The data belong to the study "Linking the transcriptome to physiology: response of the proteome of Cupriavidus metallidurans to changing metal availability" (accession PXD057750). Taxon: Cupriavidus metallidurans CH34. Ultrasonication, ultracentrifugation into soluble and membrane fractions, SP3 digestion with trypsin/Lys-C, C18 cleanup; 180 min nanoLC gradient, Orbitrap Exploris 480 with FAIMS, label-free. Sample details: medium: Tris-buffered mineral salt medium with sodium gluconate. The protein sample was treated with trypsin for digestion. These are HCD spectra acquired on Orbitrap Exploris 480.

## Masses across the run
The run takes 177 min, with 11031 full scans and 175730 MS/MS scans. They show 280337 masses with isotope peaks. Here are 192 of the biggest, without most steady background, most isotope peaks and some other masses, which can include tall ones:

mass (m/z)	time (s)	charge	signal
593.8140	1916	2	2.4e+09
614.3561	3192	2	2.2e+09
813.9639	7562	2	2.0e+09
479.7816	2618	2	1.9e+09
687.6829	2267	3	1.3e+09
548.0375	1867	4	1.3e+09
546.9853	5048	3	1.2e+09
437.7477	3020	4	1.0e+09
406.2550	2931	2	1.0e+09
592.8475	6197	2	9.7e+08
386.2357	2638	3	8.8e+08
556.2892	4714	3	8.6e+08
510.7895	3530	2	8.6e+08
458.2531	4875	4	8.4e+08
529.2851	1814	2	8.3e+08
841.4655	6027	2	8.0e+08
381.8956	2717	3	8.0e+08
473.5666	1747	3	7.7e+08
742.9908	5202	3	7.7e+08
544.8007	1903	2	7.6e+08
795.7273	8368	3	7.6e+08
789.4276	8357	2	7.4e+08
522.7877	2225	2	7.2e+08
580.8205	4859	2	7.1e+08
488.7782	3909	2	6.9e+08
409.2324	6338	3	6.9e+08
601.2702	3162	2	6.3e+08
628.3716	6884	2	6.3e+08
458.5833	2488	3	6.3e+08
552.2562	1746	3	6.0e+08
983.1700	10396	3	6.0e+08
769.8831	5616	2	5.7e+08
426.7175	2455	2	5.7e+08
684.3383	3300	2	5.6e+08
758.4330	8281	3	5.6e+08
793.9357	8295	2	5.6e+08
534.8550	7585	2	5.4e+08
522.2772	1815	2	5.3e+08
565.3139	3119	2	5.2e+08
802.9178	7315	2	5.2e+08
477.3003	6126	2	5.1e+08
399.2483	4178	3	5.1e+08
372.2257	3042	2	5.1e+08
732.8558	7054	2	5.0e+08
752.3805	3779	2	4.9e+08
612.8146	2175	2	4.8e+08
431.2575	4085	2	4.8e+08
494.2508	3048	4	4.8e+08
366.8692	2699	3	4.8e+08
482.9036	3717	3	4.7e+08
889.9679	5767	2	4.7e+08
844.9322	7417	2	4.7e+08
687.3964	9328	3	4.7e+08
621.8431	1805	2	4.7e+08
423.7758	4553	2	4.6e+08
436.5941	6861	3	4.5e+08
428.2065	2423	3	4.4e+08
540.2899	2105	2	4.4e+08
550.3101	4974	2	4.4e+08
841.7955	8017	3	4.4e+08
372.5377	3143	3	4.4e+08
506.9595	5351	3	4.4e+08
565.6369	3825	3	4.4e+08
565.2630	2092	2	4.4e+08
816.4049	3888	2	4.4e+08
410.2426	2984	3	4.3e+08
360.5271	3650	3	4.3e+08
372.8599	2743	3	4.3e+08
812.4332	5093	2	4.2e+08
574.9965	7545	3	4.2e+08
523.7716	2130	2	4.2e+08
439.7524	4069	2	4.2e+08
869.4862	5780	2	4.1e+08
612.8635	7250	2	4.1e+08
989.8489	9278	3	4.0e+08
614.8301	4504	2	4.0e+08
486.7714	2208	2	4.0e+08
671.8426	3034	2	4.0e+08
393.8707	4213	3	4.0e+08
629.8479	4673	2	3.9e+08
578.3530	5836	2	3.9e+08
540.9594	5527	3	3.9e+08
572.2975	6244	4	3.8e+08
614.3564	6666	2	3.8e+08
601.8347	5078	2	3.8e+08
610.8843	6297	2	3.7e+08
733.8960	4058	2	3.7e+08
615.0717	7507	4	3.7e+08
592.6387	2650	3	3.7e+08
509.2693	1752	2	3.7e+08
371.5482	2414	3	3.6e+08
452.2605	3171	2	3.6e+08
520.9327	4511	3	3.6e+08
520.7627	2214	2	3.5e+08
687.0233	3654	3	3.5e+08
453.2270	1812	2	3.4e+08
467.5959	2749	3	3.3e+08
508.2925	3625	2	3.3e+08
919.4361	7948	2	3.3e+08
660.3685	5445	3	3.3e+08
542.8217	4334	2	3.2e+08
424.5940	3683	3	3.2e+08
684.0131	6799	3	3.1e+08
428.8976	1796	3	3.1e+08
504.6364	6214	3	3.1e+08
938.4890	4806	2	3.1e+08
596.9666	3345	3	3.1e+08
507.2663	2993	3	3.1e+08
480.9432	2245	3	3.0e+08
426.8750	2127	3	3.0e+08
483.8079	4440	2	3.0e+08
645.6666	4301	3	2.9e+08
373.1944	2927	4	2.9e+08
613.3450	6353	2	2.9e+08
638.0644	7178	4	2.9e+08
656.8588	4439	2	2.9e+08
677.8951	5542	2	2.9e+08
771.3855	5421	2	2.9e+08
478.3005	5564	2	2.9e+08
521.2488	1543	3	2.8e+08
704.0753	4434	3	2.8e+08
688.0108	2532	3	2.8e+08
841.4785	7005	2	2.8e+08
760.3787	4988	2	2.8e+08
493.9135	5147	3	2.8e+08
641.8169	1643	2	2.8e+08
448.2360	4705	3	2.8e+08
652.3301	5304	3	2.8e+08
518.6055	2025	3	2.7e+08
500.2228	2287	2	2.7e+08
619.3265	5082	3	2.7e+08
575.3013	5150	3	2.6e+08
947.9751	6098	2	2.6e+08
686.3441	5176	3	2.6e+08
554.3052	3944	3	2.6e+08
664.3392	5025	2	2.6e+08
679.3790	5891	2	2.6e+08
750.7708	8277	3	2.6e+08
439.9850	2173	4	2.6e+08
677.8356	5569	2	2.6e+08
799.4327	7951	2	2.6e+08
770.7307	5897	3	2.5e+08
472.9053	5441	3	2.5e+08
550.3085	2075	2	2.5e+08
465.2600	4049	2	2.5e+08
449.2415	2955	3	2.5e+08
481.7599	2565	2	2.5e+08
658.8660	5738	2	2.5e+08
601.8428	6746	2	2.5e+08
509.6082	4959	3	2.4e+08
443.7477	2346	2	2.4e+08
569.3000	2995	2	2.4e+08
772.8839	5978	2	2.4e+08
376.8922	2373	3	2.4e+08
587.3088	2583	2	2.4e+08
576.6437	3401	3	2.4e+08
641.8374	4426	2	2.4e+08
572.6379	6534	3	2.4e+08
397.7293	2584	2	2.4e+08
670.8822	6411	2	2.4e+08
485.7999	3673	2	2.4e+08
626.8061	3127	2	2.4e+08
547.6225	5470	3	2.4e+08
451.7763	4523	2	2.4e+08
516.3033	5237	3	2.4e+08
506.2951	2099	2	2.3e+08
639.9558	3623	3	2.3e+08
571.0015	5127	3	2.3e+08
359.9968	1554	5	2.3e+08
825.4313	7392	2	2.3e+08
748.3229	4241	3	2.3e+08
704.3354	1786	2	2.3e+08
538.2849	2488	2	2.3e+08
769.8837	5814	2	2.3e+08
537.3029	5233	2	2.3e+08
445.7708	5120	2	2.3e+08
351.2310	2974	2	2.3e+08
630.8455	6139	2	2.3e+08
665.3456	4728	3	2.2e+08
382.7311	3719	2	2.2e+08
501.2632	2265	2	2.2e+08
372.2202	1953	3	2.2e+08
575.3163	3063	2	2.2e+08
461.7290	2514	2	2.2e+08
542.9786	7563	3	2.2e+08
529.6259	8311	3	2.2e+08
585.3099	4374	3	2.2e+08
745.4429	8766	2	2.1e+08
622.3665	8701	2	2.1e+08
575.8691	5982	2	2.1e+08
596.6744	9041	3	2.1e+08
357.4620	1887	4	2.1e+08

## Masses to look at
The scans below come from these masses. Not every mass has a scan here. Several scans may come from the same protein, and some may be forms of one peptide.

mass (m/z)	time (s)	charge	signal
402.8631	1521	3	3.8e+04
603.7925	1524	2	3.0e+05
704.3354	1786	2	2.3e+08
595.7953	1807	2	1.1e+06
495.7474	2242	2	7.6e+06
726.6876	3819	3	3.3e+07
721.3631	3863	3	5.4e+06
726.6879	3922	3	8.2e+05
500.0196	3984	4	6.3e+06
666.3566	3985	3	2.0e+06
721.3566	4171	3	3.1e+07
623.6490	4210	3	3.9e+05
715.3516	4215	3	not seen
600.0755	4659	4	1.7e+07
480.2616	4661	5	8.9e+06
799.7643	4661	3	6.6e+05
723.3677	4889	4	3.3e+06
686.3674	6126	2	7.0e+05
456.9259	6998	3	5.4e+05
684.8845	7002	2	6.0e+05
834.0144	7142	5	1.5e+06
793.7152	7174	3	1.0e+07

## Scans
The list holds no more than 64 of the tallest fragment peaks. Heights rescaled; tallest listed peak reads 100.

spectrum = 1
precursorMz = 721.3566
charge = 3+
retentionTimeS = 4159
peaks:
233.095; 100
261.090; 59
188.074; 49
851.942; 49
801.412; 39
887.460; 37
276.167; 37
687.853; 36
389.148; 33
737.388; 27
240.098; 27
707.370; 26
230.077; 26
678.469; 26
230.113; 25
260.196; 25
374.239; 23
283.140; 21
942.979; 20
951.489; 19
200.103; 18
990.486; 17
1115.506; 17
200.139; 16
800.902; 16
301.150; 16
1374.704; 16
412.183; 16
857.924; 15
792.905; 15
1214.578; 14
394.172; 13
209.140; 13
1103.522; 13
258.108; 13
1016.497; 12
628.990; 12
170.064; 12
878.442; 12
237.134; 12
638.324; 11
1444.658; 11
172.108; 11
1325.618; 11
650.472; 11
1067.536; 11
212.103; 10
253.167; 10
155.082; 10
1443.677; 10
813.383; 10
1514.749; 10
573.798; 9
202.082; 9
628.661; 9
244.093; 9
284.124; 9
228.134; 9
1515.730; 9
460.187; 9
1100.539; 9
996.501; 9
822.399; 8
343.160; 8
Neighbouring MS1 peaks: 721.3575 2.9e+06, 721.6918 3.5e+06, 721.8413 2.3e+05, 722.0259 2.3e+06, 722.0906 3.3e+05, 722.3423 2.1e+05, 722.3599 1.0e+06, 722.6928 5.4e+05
Best hit: MEQATQVVERPADGFENIK
Reliability: 0.99
Close rivals: none found
Peak assignments: internal QA-CO = 172.108; internal QA = 200.103; internal QV-CO = 200.139; internal TQ-H2O = 212.103; internal QV = 228.134; internal TQ = 230.113; a2 = 233.095; internal EQ-H2O = 240.098; internal EN = 244.093; internal EQ = 258.108; y2 = 260.196; b2 = 261.090; internal QAT-H2O = 283.140; internal PAD = 284.124; internal QAT = 301.150; y3 = 374.239; b3 = 389.148; b4 = 460.187; y10++ = 573.798; y11++ = 638.324; y12++ = 687.853; y6 = 707.370; y13++ = 737.388; y14-NH3++ = 792.905; y14++ = 801.412; y7 = 822.399; y15++ = 851.942; y16++ = 887.460; y17-NH3++ = 942.979; y17++ = 951.489; y9 = 990.486; y12 = 1374.704

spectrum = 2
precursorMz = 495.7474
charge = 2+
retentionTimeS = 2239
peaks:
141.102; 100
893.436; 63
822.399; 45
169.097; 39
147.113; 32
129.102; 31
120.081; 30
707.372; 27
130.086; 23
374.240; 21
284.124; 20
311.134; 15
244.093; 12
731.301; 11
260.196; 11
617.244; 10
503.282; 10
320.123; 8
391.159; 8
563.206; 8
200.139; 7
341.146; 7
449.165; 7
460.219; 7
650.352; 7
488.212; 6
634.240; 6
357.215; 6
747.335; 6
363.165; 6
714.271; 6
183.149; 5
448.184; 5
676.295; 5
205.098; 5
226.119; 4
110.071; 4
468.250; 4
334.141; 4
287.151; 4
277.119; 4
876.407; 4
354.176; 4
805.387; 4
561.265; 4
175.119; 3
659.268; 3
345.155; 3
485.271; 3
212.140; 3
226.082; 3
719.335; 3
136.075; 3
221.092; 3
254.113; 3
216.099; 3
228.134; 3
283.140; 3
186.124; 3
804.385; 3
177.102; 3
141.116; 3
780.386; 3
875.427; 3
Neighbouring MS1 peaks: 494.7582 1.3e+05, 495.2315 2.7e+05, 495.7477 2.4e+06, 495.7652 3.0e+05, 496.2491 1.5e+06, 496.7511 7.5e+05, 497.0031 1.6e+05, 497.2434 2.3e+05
Compared with scan 1, this peptide measures about 1171.57 Da lighter. Shared peaks include scan 1's y2, y3, y6 and y7.
Best hit: PADGFENIK
Reliability: 0.99
Close rivals: none found
Peak assignments: imm. F = 120.081; y1-H2O = 129.102; y1-NH3 = 130.086; a2 = 141.102; y1 = 147.113; b2 = 169.097; internal GF-CO = 177.102; internal NI-CO = 200.139; internal GF = 205.098; internal EN-CO = 216.099; internal EN-H2O = 226.082; internal NI = 228.134; internal EN = 244.093; y2 = 260.196; internal FE = 277.119; b3 = 284.124; internal DGF = 320.123; internal GFE = 334.141; b4 = 341.146; y3-NH3 = 357.215; y3 = 374.240; internal FEN = 391.159; internal GFEN = 448.184; internal DGFE = 449.165; a5 = 460.219; y4-H2O = 485.271; b5 = 488.212; y4 = 503.282; y5 = 650.352; y6 = 707.372; b7-NH3 = 714.271; b7 = 731.301; y7-H2O = 804.385; y7 = 822.399; y8-H2O = 875.427; y8-NH3 = 876.407; y8 = 893.436

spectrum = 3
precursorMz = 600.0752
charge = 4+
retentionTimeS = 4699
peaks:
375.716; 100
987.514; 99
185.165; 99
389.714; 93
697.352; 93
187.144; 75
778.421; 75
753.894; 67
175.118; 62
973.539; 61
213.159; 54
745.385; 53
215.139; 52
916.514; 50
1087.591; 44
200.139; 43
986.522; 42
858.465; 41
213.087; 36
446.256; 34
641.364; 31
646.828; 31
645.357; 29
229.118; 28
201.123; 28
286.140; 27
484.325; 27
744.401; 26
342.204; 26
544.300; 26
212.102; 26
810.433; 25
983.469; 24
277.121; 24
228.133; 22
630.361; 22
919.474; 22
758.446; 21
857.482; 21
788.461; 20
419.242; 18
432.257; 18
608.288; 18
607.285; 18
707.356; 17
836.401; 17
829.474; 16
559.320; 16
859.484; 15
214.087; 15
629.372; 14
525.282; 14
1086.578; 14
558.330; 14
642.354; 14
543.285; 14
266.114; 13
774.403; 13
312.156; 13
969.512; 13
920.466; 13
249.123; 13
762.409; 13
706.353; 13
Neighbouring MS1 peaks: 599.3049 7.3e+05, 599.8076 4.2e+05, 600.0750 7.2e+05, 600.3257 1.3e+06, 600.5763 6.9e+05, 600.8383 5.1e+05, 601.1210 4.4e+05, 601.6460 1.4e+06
Best hit: LLREEHLLTNEFAQQRPFR
Reliability: 0.90
Close rivals: none found
Peak assignments: y1 = 175.118; b6++ = 389.714; y3 = 419.242; b7++ = 446.256; y8++ = 525.282; b5 = 641.364; y10++ = 646.828; y11++ = 697.352; y12-NH3++ = 745.385; y12++ = 753.894; b6 = 778.421; y13++ = 810.433

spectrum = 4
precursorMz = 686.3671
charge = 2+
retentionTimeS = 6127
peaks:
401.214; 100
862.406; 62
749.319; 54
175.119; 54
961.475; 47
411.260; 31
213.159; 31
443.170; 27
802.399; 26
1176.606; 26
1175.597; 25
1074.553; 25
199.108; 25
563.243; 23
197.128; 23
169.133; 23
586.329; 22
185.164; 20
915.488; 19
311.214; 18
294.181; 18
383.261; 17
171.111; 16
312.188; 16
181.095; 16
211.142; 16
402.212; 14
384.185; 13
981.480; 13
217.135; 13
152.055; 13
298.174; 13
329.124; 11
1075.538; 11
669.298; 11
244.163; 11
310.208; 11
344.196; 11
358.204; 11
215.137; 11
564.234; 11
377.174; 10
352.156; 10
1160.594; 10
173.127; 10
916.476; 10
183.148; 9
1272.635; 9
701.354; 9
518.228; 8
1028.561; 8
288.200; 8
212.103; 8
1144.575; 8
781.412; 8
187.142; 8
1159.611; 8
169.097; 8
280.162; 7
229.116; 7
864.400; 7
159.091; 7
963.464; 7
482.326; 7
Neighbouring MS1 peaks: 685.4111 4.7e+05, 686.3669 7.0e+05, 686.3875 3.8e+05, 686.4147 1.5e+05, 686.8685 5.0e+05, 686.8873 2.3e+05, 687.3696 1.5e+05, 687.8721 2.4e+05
Best hit: VPTLVIWGESDR
Reliability: 0.99
Close rivals: none found
Peak assignments: imm. W = 159.091; a2 = 169.133; y1 = 175.119; b2 = 197.128; b3-H2O = 280.162; internal PTL-H2O = 294.181; b3 = 298.174; internal PTL = 312.188; y3 = 377.174; a4 = 383.261; b4 = 411.260; y5 = 563.243; y6 = 749.319; y7 = 862.406; y8 = 961.475; y9 = 1074.553; y10 = 1175.597; y10 13C = 1176.606; y11 = 1272.635
Likely also present: LVMLLTDSPNIR, charge 2, m/z 686.39; its peaks: b2 = 213.159; y2 = 288.200; b3 = 344.196; y5 = 586.329; y6 = 701.354; y7 = 802.399; y8 = 915.488; y10 = 1159.611

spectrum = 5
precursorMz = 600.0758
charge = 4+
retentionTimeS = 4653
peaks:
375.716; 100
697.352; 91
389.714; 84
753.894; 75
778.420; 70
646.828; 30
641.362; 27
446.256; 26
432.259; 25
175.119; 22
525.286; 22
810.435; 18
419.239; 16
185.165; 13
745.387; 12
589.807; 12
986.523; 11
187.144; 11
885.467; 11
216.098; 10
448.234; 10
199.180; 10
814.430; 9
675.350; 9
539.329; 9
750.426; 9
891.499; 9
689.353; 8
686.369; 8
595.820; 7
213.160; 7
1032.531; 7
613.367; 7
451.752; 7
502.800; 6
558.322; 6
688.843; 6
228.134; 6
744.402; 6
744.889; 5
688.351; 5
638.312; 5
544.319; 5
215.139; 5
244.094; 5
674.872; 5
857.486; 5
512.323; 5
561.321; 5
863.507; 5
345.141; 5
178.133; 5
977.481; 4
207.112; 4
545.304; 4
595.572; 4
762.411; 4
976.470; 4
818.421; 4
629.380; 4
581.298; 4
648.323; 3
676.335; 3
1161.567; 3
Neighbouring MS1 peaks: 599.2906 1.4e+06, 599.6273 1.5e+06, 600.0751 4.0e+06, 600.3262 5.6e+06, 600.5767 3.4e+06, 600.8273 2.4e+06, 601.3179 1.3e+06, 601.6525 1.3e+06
The same precursor as scan 3. Recurring here: scan 3's b7++, y1, y3, y8++, y10++, y11++, y12++ and y13++.
Best hit: LLREEHLLTNEFAQQRPFR
Reliability: 0.99
Close rivals: none found
Peak assignments: y1 = 175.119; internal LT-CO = 187.144; a2 = 199.180; internal LT = 215.139; internal TN = 216.098; internal NE = 244.094; internal TNE = 345.141; b6++ = 389.714; y3 = 419.239; b7++ = 446.256; y7++ = 451.752; b8++ = 502.800; b4 = 512.323; y8++ = 525.286; b9-H2O++ = 544.319; y9-NH3++ = 581.298; y9++ = 589.807; precursor-H2O++++ = 595.572; precursor-NH3++++ = 595.820; a5 = 613.367; y10-NH3++ = 638.312; b5 = 641.362; y10++ = 646.828; y5-NH3 = 686.369; y11-H2O++ = 688.351; y11-NH3++ = 688.843; y11++ = 697.352; y12-H2O++ = 744.889; y12-NH3++ = 745.387; a6 = 750.426; y12++ = 753.894; b6 = 778.420; y13++ = 810.435; y6-NH3 = 814.430; a7 = 863.507; y7-NH3 = 885.467; b7 = 891.499; y8-NH3 = 1032.531

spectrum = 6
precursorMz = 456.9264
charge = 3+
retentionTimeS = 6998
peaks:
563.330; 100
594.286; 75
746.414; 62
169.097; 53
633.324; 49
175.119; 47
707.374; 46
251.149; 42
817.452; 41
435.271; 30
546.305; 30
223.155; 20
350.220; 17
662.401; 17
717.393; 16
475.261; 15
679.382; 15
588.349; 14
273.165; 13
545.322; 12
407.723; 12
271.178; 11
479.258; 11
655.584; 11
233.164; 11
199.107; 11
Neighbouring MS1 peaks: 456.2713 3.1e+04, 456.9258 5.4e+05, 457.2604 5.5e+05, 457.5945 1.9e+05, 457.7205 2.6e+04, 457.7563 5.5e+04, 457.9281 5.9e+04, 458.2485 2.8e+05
Best hit: HLVEDLVQFIR
Reliability: 0.99
Close rivals: none found
Peak assignments: y1 = 175.119; a2 = 223.155; b2 = 251.149; y2-NH3 = 271.178; b3 = 350.220; y3 = 435.271; b4 = 479.258; y4-H2O = 545.322; y4-NH3 = 546.305; y4 = 563.330; b5 = 594.286; y5 = 662.401; a6 = 679.382; b6 = 707.374

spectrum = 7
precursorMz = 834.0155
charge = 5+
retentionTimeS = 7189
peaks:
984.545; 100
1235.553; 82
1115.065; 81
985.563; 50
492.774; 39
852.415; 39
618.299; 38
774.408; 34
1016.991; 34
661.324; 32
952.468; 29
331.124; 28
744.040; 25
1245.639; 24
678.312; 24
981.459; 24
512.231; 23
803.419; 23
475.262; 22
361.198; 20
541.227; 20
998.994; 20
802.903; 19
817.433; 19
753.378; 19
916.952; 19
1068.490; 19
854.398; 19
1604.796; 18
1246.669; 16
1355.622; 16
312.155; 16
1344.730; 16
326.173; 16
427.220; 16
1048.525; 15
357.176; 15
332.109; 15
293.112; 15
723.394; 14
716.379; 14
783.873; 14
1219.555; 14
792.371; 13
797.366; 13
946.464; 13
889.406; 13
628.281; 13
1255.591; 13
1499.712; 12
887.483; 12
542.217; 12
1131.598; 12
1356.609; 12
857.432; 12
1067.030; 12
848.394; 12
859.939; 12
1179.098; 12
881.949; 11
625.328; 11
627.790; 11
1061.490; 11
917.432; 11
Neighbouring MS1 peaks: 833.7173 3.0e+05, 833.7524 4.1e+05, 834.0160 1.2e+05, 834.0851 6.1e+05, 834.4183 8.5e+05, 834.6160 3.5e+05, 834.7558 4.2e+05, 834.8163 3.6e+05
Best hit: no reliable match

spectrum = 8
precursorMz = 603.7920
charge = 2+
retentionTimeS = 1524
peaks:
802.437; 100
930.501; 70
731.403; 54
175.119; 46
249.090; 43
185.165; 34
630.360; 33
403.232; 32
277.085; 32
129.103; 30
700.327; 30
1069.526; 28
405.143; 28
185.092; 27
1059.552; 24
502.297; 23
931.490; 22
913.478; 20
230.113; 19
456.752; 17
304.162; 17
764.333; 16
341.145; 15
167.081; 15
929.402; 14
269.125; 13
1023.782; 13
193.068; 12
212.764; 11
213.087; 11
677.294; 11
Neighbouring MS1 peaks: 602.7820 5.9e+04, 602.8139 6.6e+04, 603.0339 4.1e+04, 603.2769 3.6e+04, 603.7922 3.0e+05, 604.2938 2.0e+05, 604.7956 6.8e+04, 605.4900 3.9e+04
Best hit: M(+15.99)EQATQVVER
Reliability: 0.99
Close rivals: none found
Peak assignments: y1 = 175.119; b2-CH4SO = 213.087; internal TQ = 230.113; a2 = 249.090; b2 = 277.085; y2 = 304.162; b3-CH4SO = 341.145; y3 = 403.232; b3 = 405.143; y8-H2O++ = 456.752; y4 = 502.297; y5 = 630.360; y6 = 731.403; y7 = 802.437; y8-NH3 = 913.478; y8 = 930.501; y9 = 1059.552

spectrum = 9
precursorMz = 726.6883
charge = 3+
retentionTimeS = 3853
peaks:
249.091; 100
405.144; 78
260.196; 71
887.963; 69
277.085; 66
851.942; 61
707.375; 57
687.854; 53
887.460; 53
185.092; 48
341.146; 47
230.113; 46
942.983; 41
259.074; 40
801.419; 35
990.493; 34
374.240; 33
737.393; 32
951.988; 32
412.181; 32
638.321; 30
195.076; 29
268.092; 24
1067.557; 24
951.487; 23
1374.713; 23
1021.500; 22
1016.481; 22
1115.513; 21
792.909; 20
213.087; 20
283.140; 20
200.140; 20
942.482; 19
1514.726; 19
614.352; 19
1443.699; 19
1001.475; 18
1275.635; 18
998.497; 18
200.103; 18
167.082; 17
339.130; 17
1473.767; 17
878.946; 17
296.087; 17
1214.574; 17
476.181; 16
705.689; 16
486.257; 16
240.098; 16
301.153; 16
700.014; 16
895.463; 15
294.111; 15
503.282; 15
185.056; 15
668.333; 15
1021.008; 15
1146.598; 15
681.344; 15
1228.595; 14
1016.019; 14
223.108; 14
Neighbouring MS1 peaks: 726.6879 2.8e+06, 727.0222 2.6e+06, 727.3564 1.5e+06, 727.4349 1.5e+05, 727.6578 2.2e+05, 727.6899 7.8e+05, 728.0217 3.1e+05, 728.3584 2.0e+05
Relative to scan 1, the neutral mass is about 16.00 Da heavier. Recurring here: that scan's y11++, y12, y12++, y13++, y14++, y15++, y16++ and y17++. Shifted by that mass: that scan's b2 to 277.085, b3 to 405.144, b4 to 476.181.
Best hit: M(+15.99)EQATQVVERPADGFENIK
Reliability: 0.99
Close rivals: none found
Peak assignments: internal QA = 200.103; b2-CH4SO = 213.087; internal TQ = 230.113; a2 = 249.091; b2-H2O = 259.074; y2 = 260.196; b2 = 277.085; internal QAT-H2O = 283.140; internal QAT = 301.153; b3-CH4SO = 341.146; y3 = 374.240; b3 = 405.144; b4-CH4SO = 412.181; b4 = 476.181; y4-NH3 = 486.257; y4 = 503.282; y11++ = 638.321; y12++ = 687.854; y6 = 707.375; y13++ = 737.393; y14-NH3++ = 792.909; y14++ = 801.419; y15++ = 851.942; y16-NH3++ = 878.946; y16++ = 887.460; y16++ 13C = 887.963; y17-H2O++ = 942.482; y17-NH3++ = 942.983; y17++ = 951.487; y17++ 13C = 951.988; y9 = 990.493; y18++ = 1016.019; b18++ = 1016.481; y10 = 1146.598; y11 = 1275.635; y12 = 1374.713; y13 = 1473.767

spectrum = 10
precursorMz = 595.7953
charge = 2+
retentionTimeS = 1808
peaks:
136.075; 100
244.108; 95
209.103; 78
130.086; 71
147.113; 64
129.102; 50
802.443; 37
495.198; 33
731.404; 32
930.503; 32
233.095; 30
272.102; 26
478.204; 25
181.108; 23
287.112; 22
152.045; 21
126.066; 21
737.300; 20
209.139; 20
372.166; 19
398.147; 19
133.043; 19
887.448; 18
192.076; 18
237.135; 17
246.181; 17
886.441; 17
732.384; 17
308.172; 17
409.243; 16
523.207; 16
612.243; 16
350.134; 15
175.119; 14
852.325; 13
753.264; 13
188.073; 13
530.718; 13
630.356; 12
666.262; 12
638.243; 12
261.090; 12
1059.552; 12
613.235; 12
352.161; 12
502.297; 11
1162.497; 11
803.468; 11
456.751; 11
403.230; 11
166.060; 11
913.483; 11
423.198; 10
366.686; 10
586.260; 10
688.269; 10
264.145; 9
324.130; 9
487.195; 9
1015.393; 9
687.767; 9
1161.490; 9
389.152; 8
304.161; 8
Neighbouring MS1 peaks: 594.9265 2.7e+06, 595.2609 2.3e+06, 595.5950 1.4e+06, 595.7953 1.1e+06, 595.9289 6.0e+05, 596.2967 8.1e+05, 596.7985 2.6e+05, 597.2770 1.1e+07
Relative to scan 8, the neutral mass is about 15.99 Da lighter. The peaks in common include scan 8's y2, y3, y4, y5, y6, y7, y8 and y9. Shifted by that mass: that scan's b2 to 261.090, b3 to 389.152.
Best hit: MEQATQVVER
Reliability: 0.99
Close rivals: none found
Peak assignments: y1 = 175.119; a2 = 233.095; b2 = 261.090; y2 = 304.161; b3 = 389.152; y3 = 403.230; y8-H2O++ = 456.751; y4 = 502.297; y5 = 630.356; y6 = 731.404; y7 = 802.443; y8 = 930.503; y9 = 1059.552

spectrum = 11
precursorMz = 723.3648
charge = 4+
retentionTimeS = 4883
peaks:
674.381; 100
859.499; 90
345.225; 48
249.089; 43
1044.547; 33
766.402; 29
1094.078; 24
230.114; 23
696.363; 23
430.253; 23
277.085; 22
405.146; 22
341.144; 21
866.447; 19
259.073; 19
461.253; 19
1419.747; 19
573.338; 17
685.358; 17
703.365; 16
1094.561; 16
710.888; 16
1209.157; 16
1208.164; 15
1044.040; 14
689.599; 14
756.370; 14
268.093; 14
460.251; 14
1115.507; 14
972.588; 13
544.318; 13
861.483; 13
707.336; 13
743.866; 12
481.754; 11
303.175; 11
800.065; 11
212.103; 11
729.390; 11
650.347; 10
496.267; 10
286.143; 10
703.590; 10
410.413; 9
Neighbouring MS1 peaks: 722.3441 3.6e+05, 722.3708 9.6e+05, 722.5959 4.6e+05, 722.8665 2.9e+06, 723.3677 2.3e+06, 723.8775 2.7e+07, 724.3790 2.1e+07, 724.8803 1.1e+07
Best hit: M(+15.99)EQATQVVERPADGFENIK(+57.02)TIDVAR
Reliability: 0.40
Close rivals: none found
Peak assignments: internal TQ-H2O = 212.103; internal TQ = 230.114; a2 = 249.089; b2-H2O = 259.073; b2 = 277.085; b3-CH4SO = 341.144; y3 = 345.225; b3 = 405.146; y7++ = 430.253; y4 = 460.251; y5 = 573.338; y6 = 674.381; y18+++ = 696.363; y19+++ = 729.390; y7 = 859.499; y8 = 972.588; y18++ = 1044.040; y18++ 13C = 1044.547; y12 = 1419.747

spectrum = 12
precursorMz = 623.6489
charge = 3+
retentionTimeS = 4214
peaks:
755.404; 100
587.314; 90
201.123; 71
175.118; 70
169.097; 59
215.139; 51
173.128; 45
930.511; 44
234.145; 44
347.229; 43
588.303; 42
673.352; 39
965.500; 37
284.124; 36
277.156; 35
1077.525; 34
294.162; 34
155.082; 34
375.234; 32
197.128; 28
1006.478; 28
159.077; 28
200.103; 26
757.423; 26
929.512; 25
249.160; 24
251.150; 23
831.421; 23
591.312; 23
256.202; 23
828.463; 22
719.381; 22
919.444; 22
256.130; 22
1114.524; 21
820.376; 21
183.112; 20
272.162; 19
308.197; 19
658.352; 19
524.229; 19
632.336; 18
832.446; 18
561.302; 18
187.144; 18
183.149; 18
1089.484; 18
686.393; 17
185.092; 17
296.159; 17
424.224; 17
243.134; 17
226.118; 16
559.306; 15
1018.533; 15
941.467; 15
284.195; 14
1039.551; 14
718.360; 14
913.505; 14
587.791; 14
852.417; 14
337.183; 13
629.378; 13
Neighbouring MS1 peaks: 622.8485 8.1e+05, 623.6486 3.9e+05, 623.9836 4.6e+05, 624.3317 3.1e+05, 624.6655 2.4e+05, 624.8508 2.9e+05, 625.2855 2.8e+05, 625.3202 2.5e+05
Best hit: ASPMHPPLPGEPAPDISR
Reliability: 0.99
Close rivals: none found
Peak assignments: b2 = 159.077; y1 = 175.118; b3 = 256.130; internal PGE = 284.124; y5++ = 294.162; internal PPL = 308.197; y3 = 375.234; b5 = 524.229; y5 = 587.314; internal PPLPGE = 591.312; y6 = 658.352; y13++ = 673.352; y7 = 755.404; b8 = 831.421; y9 = 941.467; b11 = 1114.524

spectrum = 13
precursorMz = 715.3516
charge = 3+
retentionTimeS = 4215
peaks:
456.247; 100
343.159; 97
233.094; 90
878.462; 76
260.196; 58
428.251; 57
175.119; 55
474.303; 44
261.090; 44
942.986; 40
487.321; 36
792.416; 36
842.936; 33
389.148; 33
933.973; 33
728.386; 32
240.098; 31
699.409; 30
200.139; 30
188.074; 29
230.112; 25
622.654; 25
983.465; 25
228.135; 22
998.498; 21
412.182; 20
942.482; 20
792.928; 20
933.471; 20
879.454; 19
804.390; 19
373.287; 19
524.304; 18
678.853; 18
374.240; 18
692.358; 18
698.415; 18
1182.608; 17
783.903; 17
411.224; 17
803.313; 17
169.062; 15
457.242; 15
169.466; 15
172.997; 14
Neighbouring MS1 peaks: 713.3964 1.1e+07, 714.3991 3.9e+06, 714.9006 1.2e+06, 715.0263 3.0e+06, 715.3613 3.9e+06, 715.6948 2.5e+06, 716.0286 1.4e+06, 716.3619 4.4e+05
Compared with scan 1, the neutral mass is about 18.02 Da lighter. Shared peaks include scan 1's b2, b3, y2 and y3. Shifted by that mass, divided by the ion's charge: that scan's y7 to 804.390, y12++ to 678.853, y13++ to 728.386, y14++ to 792.416, y15++ to 842.936.
Best hit: MEQATQVVERPAD(-18.01)GFENIK
Reliability: 0.55
Close rivals: MEQATQVVERPADGFE(-18.01)NIK, probability 0.30
Peak assignments (top candidate): a2 = 233.094; y2 = 260.196; b2 = 261.090; y3 = 374.240; b3 = 389.148; internal TQVV = 428.251; internal QVVE = 456.247; y12++ = 678.853; y13++ = 728.386; y14-NH3++ = 783.903; y14++ = 792.416; y7 = 804.390; y15++ = 842.936; y16++ = 878.462; y17-H2O++ = 933.471; y17-NH3++ = 933.973; y17++ = 942.482; y17++ 13C = 942.986; y18-NH3++ = 998.498

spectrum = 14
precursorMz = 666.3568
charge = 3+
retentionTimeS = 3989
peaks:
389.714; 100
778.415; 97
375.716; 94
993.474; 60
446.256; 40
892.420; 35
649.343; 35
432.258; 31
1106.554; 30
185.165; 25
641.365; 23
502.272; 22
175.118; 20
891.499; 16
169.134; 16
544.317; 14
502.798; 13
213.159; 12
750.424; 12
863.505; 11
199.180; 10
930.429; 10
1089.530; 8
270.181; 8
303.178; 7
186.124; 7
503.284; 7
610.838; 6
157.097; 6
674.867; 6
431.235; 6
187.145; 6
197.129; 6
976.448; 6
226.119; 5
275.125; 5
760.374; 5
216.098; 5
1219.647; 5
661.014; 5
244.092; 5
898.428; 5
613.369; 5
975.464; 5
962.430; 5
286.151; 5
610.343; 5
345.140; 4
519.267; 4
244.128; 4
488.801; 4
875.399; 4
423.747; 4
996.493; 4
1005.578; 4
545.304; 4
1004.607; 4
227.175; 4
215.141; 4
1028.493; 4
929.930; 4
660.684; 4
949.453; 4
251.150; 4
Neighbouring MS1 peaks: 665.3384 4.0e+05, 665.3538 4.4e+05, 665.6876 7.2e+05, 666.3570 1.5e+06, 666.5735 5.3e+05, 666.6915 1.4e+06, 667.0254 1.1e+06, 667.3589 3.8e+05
Against scan 3, this peptide measures about 400.22 Da lighter. Shared peaks include scan 3's b5, b6, b6++, b7++ and y1.
Best hit: LLREEHLLTNEFAQQR
Reliability: 0.99
Close rivals: none found
Peak assignments: y1 = 175.118; internal LT-CO = 187.145; internal LT-H2O = 197.129; a2 = 199.180; internal LT = 215.141; internal TN = 216.098; b2 = 227.175; internal NE = 244.092; internal HL = 251.150; y2-NH3 = 286.151; y2 = 303.178; internal TNE = 345.140; b6++ = 389.714; y3 = 431.235; b7++ = 446.256; y4 = 502.272; b8++ = 502.798; b9-H2O++ = 544.317; b10++ = 610.343; a5 = 613.369; b5 = 641.365; y5 = 649.343; precursor-NH3+++ = 660.684; precursor-NH3+++ 13C = 661.014; b11++ = 674.867; a6 = 750.424; y6-H2O = 760.374; b6 = 778.415; a7 = 863.505; y7-NH3 = 875.399; b7 = 891.499; y7 = 892.420; y8-H2O = 975.464; y8-NH3 = 976.448; y8 = 993.474; y9-NH3 = 1089.530; y9 = 1106.554; y10 = 1219.647

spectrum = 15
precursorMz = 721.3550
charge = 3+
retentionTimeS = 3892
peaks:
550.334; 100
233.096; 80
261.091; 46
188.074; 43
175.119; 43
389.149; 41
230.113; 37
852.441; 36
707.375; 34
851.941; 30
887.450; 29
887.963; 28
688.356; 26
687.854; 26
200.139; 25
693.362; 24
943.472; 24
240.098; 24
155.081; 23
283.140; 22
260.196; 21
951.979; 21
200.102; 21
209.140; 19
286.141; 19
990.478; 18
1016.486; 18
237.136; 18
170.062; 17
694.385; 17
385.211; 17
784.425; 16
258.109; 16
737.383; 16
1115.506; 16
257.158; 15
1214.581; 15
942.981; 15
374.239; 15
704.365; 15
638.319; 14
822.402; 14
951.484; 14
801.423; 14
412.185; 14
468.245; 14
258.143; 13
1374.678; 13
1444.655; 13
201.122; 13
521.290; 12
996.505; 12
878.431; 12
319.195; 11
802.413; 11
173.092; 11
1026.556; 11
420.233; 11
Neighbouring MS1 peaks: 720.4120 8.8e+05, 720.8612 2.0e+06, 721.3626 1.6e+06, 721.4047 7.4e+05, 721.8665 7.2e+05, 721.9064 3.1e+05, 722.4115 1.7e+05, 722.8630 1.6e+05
The same precursor as scan 1, but 4 min earlier. Shared peaks include that scan's y11++, y12, y12++, y13++, y14++, y15++, y16++ and y17++.
Best hit: MEQATQVVERPADGFENIK
Reliability: 0.99
Close rivals: none found
Peak assignments: a2 = 233.096; y2 = 260.196; b2 = 261.091; y3 = 374.239; b3 = 389.149; y11++ = 638.319; y12++ = 687.854; y12++ 13C = 688.356; y6 = 707.375; y13++ = 737.383; y14++ = 801.423; y7 = 822.402; y15++ = 851.941; y15++ 13C = 852.441; y16++ = 887.450; y17-NH3++ = 942.981; y17++ = 951.484; y17++ 13C = 951.979; y9 = 990.478; b9 = 1016.486; y12 = 1374.678

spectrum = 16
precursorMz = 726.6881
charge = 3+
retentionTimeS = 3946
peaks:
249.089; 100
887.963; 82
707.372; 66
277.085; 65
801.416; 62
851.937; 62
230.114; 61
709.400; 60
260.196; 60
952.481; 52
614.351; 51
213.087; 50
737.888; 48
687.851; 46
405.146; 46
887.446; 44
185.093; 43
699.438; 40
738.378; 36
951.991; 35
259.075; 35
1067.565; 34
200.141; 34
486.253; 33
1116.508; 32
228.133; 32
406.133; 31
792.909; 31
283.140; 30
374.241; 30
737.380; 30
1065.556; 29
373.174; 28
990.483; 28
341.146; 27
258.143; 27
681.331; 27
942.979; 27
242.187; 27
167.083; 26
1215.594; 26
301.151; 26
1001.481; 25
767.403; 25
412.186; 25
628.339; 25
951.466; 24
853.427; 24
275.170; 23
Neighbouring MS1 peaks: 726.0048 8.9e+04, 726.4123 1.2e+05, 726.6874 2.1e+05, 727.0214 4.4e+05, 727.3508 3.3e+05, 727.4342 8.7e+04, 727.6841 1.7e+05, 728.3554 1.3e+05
The same precursor as scan 9, but 2 min later. Shared peaks include that scan's y3, y6, y9, y12++, y13++, y14++, y15++ and y16++.
Best hit: M(+15.99)EQATQVVERPADGFENIK
Reliability: 0.99
Close rivals: none found
Peak assignments: b2-CH4SO = 213.087; y2-H2O = 242.187; a2 = 249.089; b2-H2O = 259.075; y2 = 260.196; b2 = 277.085; internal QAT-H2O = 283.140; internal QAT = 301.151; b3-CH4SO = 341.146; y3 = 374.241; b3 = 405.146; y4-NH3 = 486.253; y12++ = 687.851; y6 = 707.372; y13++ = 737.380; y13++ 13C = 737.888; y14-NH3++ = 792.909; y14++ = 801.416; y15++ = 851.937; y16++ = 887.446; y17-NH3++ = 942.979; y9 = 990.483

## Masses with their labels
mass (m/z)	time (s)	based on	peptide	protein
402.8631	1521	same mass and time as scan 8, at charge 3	M(+15.99)EQATQVVER	Prolyl 4-hydroxylase alpha subunit Fe(2+) 2OG dioxygenase domain-containing protein (Q1LKA2)
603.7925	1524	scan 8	M(+15.99)EQATQVVER	Prolyl 4-hydroxylase alpha subunit Fe(2+) 2OG dioxygenase domain-containing protein (Q1LKA2)
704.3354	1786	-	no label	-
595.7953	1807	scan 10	MEQATQVVER	Prolyl 4-hydroxylase alpha subunit Fe(2+) 2OG dioxygenase domain-containing protein (Q1LKA2)
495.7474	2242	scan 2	PADGFENIK	Prolyl 4-hydroxylase alpha subunit Fe(2+) 2OG dioxygenase domain-containing protein (Q1LKA2)
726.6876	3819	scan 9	M(+15.99)EQATQVVERPADGFENIK	Prolyl 4-hydroxylase alpha subunit Fe(2+) 2OG dioxygenase domain-containing protein (Q1LKA2)
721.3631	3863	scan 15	MEQATQVVERPADGFENIK	Prolyl 4-hydroxylase alpha subunit Fe(2+) 2OG dioxygenase domain-containing protein (Q1LKA2)
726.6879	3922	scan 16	M(+15.99)EQATQVVERPADGFENIK	Prolyl 4-hydroxylase alpha subunit Fe(2+) 2OG dioxygenase domain-containing protein (Q1LKA2)
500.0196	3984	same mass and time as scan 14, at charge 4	LLREEHLLTNEFAQQR	Prolyl 4-hydroxylase alpha subunit Fe(2+) 2OG dioxygenase domain-containing protein (Q1LKA2)
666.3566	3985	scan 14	LLREEHLLTNEFAQQR	Prolyl 4-hydroxylase alpha subunit Fe(2+) 2OG dioxygenase domain-containing protein (Q1LKA2)
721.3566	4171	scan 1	MEQATQVVERPADGFENIK	Prolyl 4-hydroxylase alpha subunit Fe(2+) 2OG dioxygenase domain-containing protein (Q1LKA2)
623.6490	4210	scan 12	ASPMHPPLPGEPAPDISR	Peptidase, S33 family (Q1LMA2)
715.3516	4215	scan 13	MEQATQVVERPAD(-18.01)GFENIK (site uncertain)	Prolyl 4-hydroxylase alpha subunit Fe(2+) 2OG dioxygenase domain-containing protein (Q1LKA2)
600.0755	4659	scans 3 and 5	LLREEHLLTNEFAQQRPFR	Prolyl 4-hydroxylase alpha subunit Fe(2+) 2OG dioxygenase domain-containing protein (Q1LKA2)
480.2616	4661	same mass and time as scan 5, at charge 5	LLREEHLLTNEFAQQRPFR	Prolyl 4-hydroxylase alpha subunit Fe(2+) 2OG dioxygenase domain-containing protein (Q1LKA2)
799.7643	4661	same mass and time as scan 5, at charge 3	LLREEHLLTNEFAQQRPFR	Prolyl 4-hydroxylase alpha subunit Fe(2+) 2OG dioxygenase domain-containing protein (Q1LKA2)
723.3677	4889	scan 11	M(+15.99)EQATQVVERPADGFENIK(+57.02)TIDVAR (only a guess)	Prolyl 4-hydroxylase alpha subunit Fe(2+) 2OG dioxygenase domain-containing protein (Q1LKA2), if the peptide is right
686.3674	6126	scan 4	VPTLVIWGESDR	Peptidase, S33 family (Q1LMA2)
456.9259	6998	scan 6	HLVEDLVQFIR	Peptidase, S33 family (Q1LMA2)
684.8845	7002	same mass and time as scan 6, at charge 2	HLVEDLVQFIR	Peptidase, S33 family (Q1LMA2)
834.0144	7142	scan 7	no label	-
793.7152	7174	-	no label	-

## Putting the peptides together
- Scans 1, 2, 3, 5, 8, 9, 10, 13, 14, 15 and 16: 5 peptides of Prolyl 4-hydroxylase alpha subunit Fe(2+) 2OG dioxygenase domain-containing protein (Rmet_2547, Q1LKA2). These scans cover residues 1-19 and 26-44 of its 277 residues. Scan 11 may belong here too.
- Scans 4, 6 and 12: 3 peptides of Peptidase, S33 family (Rmet_1845, Q1LMA2). These scans cover residues 84-94, 222-239 and 249-260 of its 306 residues.